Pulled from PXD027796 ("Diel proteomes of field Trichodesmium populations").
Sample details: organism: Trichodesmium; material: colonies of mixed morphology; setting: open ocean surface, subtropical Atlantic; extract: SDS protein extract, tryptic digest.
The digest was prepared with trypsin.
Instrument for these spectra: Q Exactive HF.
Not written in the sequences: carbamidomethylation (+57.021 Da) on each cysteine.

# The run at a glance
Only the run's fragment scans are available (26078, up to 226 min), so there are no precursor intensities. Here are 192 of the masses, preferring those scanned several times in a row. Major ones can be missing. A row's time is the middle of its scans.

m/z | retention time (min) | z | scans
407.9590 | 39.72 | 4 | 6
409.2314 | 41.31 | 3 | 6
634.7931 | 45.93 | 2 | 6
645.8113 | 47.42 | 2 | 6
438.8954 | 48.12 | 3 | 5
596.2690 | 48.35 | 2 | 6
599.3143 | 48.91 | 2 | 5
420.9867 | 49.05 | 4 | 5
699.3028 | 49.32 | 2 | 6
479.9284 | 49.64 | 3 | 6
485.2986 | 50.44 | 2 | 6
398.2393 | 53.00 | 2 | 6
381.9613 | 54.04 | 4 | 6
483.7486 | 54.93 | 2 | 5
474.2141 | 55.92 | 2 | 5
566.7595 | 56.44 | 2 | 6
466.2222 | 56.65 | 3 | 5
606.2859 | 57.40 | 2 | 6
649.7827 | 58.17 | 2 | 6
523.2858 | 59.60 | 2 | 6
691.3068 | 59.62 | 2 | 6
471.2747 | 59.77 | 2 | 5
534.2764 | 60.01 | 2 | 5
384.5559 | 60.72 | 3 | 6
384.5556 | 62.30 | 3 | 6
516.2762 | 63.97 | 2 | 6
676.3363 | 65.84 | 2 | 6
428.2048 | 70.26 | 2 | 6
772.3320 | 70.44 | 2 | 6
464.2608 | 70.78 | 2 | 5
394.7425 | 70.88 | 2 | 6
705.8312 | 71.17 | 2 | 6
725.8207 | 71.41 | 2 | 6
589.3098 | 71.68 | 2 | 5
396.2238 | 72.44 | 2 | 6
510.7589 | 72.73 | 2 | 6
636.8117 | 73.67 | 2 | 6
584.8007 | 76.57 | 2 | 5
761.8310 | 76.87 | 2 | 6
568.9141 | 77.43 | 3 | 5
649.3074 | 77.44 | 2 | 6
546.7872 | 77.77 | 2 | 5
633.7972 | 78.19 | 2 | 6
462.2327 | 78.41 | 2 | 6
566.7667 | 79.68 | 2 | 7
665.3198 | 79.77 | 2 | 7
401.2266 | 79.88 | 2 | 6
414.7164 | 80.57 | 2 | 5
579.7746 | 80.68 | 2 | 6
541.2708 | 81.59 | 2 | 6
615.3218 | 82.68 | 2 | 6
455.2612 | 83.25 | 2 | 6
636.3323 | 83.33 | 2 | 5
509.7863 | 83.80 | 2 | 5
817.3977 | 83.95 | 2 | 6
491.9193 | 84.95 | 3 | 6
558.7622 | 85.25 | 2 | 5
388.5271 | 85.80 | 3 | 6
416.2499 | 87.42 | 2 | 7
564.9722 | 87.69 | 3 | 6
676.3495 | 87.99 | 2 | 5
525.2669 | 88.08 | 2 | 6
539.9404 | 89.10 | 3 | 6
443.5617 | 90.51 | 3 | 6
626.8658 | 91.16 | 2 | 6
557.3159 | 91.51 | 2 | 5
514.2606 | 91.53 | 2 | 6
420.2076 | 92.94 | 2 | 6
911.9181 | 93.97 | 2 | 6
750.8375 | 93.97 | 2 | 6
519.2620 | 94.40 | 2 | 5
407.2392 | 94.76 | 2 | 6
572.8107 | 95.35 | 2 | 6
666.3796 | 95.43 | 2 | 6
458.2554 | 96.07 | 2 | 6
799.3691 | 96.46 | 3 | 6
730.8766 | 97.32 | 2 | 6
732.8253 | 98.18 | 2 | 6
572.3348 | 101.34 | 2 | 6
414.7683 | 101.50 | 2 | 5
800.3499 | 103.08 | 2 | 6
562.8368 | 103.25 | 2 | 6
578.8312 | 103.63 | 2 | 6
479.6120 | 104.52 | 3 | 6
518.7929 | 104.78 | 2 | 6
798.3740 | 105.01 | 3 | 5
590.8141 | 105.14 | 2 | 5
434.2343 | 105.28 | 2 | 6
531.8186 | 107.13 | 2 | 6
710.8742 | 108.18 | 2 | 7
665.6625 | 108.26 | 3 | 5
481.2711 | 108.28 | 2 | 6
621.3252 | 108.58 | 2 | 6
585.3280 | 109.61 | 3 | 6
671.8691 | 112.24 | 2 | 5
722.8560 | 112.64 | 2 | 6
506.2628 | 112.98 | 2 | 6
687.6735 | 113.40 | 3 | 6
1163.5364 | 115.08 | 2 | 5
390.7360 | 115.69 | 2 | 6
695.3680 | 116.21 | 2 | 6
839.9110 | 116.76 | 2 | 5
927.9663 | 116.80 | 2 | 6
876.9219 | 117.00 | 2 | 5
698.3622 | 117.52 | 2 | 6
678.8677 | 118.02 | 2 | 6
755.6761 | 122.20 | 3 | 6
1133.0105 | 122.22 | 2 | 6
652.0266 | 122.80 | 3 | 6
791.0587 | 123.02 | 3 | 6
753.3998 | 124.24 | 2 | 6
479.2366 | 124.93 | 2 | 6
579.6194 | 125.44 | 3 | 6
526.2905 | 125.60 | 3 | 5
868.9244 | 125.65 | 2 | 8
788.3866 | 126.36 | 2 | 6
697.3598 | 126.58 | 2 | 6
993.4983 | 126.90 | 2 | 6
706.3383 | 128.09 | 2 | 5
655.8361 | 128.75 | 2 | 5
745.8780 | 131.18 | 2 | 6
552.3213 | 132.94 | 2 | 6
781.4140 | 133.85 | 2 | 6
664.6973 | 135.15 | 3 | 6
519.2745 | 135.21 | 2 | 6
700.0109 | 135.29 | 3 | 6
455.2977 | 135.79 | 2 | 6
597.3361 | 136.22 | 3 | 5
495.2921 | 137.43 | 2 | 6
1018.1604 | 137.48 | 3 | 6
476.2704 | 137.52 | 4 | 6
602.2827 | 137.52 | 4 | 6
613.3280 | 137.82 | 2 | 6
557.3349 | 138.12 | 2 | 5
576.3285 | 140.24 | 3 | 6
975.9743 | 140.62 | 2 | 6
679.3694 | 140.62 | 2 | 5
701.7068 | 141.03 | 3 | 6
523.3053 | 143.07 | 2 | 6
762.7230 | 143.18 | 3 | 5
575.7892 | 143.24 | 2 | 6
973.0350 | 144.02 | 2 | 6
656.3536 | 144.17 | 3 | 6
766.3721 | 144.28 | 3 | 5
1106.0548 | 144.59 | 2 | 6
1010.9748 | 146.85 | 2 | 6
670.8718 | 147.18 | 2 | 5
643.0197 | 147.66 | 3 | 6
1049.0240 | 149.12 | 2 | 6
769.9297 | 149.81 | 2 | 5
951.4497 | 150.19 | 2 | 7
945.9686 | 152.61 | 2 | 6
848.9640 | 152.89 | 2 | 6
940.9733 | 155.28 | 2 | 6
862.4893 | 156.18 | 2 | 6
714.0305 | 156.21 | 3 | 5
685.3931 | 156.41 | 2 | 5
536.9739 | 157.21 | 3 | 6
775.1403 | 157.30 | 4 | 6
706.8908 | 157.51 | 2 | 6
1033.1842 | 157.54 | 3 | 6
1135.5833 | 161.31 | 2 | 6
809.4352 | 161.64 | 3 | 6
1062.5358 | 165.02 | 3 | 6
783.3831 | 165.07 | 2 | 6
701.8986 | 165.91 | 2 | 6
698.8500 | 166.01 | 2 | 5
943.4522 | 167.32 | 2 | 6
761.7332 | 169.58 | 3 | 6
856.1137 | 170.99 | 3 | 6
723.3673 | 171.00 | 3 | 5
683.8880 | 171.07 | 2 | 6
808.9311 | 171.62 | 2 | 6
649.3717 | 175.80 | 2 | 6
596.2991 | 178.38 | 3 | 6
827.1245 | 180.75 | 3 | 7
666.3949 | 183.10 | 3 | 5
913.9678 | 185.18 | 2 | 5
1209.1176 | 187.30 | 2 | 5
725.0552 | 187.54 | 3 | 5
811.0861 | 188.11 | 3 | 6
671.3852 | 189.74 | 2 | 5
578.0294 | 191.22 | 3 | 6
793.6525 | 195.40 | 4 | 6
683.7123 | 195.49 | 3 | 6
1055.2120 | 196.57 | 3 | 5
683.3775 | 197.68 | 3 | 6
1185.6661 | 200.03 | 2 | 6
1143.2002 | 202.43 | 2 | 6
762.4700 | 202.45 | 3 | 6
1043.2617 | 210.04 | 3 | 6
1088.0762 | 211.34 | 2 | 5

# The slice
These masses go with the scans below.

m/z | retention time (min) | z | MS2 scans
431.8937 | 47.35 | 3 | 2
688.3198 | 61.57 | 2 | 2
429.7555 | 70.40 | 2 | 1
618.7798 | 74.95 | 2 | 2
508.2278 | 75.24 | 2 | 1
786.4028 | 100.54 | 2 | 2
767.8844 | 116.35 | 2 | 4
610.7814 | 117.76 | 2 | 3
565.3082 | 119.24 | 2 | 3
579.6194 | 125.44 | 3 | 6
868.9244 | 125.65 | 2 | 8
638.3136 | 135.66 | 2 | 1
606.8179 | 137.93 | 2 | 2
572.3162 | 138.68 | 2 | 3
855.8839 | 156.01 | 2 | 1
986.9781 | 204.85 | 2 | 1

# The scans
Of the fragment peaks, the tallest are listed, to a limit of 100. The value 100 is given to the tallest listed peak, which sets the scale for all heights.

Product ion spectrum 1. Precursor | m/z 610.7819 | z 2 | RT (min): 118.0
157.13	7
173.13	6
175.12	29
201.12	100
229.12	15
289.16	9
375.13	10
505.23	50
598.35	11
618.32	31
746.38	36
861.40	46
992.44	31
Suggested sequence: DIMDQISEGGR
ID confidence: very strong
Labelled peaks:
175.12	y1
201.12	a2
229.12	b2
289.16	y3
375.13	MDQ internal
505.23	y5
618.32	y6
746.38	y7
861.40	y8
992.44	y9

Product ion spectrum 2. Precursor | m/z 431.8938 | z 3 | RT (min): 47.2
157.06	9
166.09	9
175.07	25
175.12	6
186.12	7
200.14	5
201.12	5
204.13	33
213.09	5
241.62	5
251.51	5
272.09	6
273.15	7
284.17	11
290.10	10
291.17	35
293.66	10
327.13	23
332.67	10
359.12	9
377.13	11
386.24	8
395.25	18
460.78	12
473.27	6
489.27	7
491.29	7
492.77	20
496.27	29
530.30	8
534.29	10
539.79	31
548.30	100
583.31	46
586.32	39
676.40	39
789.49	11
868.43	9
Suggested sequence: GASSSDLKGSLSGK
ID confidence: very strong
Labelled peaks:
157.06	SS-H2O internal
175.07	SS internal
186.12	y2-H2O
201.12	SL internal
204.13	y2
272.09	SSD-H2O internal
273.15	y3-H2O
290.10	SSD internal
291.17	y3
377.13	SSSD internal
386.24	y4-H2O
395.25	y8²⁺
473.27	y5-H2O
491.29	y5
496.27	y10²⁺
530.30	y6-H2O
539.79	y11²⁺
548.30	y6
583.31	y12²⁺
676.40	y7
789.49	y8

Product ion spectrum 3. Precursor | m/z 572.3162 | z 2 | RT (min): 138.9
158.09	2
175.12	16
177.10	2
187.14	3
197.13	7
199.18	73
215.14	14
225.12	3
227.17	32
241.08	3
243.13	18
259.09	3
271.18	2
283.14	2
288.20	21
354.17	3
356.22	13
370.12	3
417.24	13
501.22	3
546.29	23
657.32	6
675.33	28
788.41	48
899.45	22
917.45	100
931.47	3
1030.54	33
Suggested sequence: unknown

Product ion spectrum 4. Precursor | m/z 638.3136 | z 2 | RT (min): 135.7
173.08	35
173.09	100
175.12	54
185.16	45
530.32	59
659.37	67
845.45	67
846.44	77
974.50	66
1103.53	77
Suggested sequence: TAEEWELIER
ID confidence: very strong
Labelled peaks:
173.09	b2
175.12	y1
530.32	y4
659.37	y5
845.45	y6
974.50	y7
1103.53	y8

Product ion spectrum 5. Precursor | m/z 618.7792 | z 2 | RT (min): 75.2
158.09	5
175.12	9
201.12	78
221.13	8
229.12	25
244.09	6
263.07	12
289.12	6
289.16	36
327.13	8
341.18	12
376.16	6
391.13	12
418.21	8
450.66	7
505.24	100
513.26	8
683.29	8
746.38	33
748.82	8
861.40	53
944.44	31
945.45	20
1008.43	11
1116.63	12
Compared with scan 1, the neutral mass is about 15.99 Da heavier. Shared peaks include scan 1's b2, y1, y3, y5, y7 and y8. Moved by the same mass: that scan's y9 to 1008.43.
Suggested sequence: DIM[+15.9949]DQISEGGR
ID confidence: very strong
Labelled peaks:
158.09	y1-NH3
175.12	y1
201.12	a2
229.12	b2
244.09	DQ internal
263.07	M[+15.9949]D internal
289.16	y3
376.16	b3
391.13	M[+15.9949]DQ internal
418.21	y4
505.24	y5
746.38	y7
861.40	y8
944.44	y9-CH4SO
1008.43	y9

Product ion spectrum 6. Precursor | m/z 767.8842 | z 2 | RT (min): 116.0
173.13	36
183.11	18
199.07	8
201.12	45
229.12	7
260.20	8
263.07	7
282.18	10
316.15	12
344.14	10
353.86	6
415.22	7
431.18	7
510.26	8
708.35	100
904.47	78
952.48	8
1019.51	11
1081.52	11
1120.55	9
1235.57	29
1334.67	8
Suggested sequence: VTVDTDPVPTSFEK
ID confidence: very strong
Labelled peaks:
173.13	a2
183.11	b2-H2O
201.12	b2
282.18	b3-H2O
316.15	TVD internal
415.22	b4
431.18	VDTD internal
510.26	y4
708.35	y6
904.47	y8
1019.51	y9
1120.55	y10
1235.57	y11
1334.67	y12

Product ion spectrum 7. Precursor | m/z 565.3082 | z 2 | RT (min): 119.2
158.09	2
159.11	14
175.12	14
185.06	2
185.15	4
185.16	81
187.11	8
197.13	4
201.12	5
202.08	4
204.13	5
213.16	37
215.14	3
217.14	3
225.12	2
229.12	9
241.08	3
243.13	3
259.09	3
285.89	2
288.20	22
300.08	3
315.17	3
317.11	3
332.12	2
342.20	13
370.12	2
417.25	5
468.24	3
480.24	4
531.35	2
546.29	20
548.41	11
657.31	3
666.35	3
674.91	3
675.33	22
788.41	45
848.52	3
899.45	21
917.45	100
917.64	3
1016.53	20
Suggested sequence: IVELEEELR
ID confidence: very strong
Labelled peaks:
158.09	y1-NH3
175.12	y1
185.16	a2
201.12	VE-CO internal
213.16	b2
215.14	EL-CO internal
225.12	EL-H2O internal
229.12	VE internal
241.08	EE-H2O internal
243.13	EL internal
259.09	EE internal
288.20	y2
342.20	b3
417.25	y3
546.29	y4
657.31	y5-H2O
675.33	y5
788.41	y6
899.45	y7-H2O
917.45	y7
1016.53	y8

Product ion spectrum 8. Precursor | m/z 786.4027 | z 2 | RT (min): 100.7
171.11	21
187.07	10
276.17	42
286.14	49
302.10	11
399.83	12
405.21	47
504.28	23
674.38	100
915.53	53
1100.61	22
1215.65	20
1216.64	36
Suggested sequence: AVDADGQQLGIVETR
ID confidence: very strong
Labelled peaks:
171.11	b2
187.07	DA internal
276.17	y2
286.14	b3
302.10	DAD internal
405.21	y3
504.28	y4
674.38	y6
915.53	y8
1100.61	y10
1215.65	y11

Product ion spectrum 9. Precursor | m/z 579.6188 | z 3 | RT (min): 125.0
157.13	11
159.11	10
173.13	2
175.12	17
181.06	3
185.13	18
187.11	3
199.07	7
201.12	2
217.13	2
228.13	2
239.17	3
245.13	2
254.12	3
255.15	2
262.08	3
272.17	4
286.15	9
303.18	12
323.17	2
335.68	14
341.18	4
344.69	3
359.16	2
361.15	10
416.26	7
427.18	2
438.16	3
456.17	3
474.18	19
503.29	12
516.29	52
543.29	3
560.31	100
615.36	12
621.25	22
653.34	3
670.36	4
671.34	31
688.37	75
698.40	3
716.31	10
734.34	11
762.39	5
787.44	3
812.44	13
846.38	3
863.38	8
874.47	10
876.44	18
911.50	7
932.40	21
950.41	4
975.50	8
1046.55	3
Suggested sequence: FPSSSDLESVQGSIQR
ID confidence: very strong
Labelled peaks:
159.11	SV-CO internal
173.13	SI-CO internal
175.12	y1
187.11	SV internal
201.12	SI internal
217.13	a2
228.13	VQ internal
245.13	b2
286.15	y2-NH3
303.18	y2
335.68	y6-H2O²⁺
344.69	y6²⁺
359.16	PSSS internal
416.26	y3
474.18	PSSSD internal
503.29	y4
543.29	y5-NH3
560.31	y5
621.25	b6
670.36	y6-H2O
671.34	y6-NH3
688.37	y6
734.34	b7
787.44	y7
863.38	b8
874.47	y8
932.40	b9-H2O
950.41	b9

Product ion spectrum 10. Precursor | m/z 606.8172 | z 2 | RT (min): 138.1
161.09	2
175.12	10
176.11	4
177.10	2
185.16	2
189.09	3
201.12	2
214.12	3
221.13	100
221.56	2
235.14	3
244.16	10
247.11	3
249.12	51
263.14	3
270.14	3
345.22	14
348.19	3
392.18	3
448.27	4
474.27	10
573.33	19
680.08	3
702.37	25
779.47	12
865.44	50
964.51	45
Suggested sequence: TFVYEVEGLR
ID confidence: very strong
Labelled peaks:
175.12	y1
221.13	a2
249.12	b2
345.22	y3
348.19	b3
392.18	VYE internal
474.27	y4
573.33	y5
702.37	y6
865.44	y7
964.51	y8

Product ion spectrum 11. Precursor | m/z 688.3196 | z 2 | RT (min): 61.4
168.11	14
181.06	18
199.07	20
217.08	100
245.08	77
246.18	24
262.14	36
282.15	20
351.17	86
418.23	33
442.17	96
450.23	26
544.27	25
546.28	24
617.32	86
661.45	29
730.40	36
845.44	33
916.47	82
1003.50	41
Suggested sequence: DEQSADIAQGVDK
ID confidence: very strong
Labelled peaks:
217.08	a2
245.08	b2
262.14	y2
418.23	y4
546.28	y5
617.32	y6
730.40	y7
845.44	y8
916.47	y9
1003.50	y10

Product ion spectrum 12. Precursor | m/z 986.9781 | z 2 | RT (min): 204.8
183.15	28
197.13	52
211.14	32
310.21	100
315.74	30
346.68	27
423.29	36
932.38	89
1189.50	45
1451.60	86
Suggested sequence: LPVLVDFWAPWCGPCR
ID confidence: weak
Other possibilities: IPVLVDFWAPWCGPCR - weak
Mass alone cannot separate the I and L versions.
Labelled peaks for the first candidate:
183.15	a2
197.13	PV internal
211.14	b2
310.21	b3
423.29	b4
932.38	y7
1189.50	y9
1451.60	y11

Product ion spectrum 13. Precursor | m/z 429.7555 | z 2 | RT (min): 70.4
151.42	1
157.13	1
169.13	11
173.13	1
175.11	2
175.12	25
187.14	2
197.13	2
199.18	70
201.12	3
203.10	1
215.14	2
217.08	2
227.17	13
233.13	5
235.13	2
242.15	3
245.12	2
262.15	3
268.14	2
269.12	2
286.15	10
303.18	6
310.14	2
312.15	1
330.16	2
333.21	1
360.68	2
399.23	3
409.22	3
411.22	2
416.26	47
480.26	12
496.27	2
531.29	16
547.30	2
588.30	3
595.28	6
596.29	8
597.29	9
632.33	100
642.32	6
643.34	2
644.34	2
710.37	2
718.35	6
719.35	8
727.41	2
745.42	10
Suggested sequence: LITDIQR
ID confidence: very strong
Labelled peaks:
175.12	y1
187.14	IT-CO internal
197.13	IT-H2O internal
199.18	a2
215.14	IT internal
217.08	TD internal
227.17	b2
242.15	IQ internal
286.15	y2-NH3
303.18	y2
312.15	ITD-H2O internal
330.16	ITD internal
399.23	y3-NH3
416.26	y3
531.29	y4
632.33	y5
727.41	y6-H2O
745.42	y6

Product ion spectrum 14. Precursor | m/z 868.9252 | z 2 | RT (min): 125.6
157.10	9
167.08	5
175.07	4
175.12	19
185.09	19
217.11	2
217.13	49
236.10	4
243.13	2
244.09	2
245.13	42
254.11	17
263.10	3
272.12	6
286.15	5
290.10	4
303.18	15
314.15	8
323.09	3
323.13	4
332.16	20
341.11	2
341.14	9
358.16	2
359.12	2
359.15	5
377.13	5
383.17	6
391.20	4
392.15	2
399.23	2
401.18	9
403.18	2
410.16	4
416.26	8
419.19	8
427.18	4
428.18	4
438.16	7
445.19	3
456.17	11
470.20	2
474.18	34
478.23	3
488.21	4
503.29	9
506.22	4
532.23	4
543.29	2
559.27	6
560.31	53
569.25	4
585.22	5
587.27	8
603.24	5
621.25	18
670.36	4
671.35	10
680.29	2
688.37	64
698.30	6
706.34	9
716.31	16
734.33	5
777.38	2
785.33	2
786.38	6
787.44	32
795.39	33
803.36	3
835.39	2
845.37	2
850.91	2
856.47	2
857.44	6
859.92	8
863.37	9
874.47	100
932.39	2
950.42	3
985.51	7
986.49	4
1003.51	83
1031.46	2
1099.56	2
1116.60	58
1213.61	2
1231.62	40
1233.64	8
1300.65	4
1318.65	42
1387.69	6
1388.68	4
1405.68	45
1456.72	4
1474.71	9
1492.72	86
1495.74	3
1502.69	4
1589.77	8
The same neutral mass as scan 9, at another charge. Recurring here: that scan's y1, y2, y3, y4, y5, y6, y7 and y8.
Suggested sequence: FPSSSDLESVQGSIQR
ID confidence: very strong
Labelled peaks:
157.10	PS-CO internal
167.08	PS-H2O internal
175.07	SS internal
175.12	y1
185.09	PS internal
217.13	a2
243.13	LE internal
245.13	b2
254.11	PSS-H2O internal
272.12	PSS internal
286.15	y2-NH3
290.10	SSD internal
303.18	y2
314.15	b3-H2O
332.16	b3
358.16	DLE internal
359.15	PSSS internal
377.13	SSSD internal
391.20	a4
399.23	y3-NH3
401.18	b4-H2O
403.18	SSDL internal
416.26	y3
419.19	b4
445.19	SDLE internal
474.18	PSSSD internal
478.23	a5
488.21	b5-H2O
503.29	y4
506.22	b5
543.29	y5-NH3
560.31	y5
587.27	PSSSDL internal
603.24	b6-H2O
621.25	b6
670.36	y6-H2O
671.35	y6-NH3
688.37	y6
706.34	a7
734.33	b7
786.38	y15-H2O²⁺
787.44	y7
795.39	y15²⁺
845.37	b8-H2O
856.47	y8-H2O
857.44	y8-NH3
859.92	precursor-H2O²⁺
863.37	b8
874.47	y8
950.42	b9
985.51	y9-H2O
986.49	y9-NH3
1003.51	y9
1031.46	b10-H2O
1099.56	y10-NH3
1116.60	y10
1213.61	y11-H2O
1231.62	y11
1300.65	y12-H2O
1318.65	y12
1405.68	y13
1474.71	y14-H2O
1492.72	y14
1589.77	y15

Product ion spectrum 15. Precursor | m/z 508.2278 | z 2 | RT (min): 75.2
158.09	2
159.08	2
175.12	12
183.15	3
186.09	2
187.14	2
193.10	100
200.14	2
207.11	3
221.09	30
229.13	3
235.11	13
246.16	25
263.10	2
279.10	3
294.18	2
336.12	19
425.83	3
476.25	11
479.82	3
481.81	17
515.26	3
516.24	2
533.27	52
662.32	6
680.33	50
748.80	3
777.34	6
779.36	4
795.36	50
Suggested sequence: GYDFGTEAR
ID confidence: very strong
Labelled peaks:
158.09	y1-NH3
159.08	GT internal
175.12	y1
193.10	a2
221.09	b2
229.13	y2-NH3
235.11	DF-CO internal
246.16	y2
263.10	DF internal
279.10	YD internal
336.12	b3
476.25	y4
515.26	y5-H2O
516.24	y5-NH3
533.27	y5
662.32	y6-H2O
680.33	y6
777.34	y7-H2O
795.36	y7

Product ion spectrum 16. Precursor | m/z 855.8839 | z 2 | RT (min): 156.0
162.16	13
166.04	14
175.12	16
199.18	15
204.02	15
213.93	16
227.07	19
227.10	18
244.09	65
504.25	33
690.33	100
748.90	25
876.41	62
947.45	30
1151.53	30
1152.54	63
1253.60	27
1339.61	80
Suggested sequence: DQQSTGFAWWSGNAR
ID confidence: very strong
Labelled peaks:
175.12	y1
227.07	b2-NH3
244.09	b2
504.25	y5
690.33	y6
876.41	y7
947.45	y8
1151.53	y10
1339.61	y12

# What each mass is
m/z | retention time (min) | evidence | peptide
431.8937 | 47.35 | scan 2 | GASSSDLKGSLSGK
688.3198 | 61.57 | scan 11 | DEQSADIAQGVDK
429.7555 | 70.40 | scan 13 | LITDIQR
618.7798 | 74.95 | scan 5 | DIM[+15.9949]DQISEGGR
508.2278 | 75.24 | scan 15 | GYDFGTEAR
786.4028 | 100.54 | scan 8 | AVDADGQQLGIVETR
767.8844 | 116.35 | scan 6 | VTVDTDPVPTSFEK
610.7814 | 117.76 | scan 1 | DIMDQISEGGR
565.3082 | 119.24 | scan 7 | IVELEEELR
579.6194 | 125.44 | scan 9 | FPSSSDLESVQGSIQR
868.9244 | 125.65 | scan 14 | FPSSSDLESVQGSIQR
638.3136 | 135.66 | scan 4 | TAEEWELIER
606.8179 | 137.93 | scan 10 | TFVYEVEGLR
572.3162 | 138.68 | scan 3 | unknown
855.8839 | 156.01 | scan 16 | DQQSTGFAWWSGNAR
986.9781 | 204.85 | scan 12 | LPVLVDFWAPWCGPCR (I or L uncertain)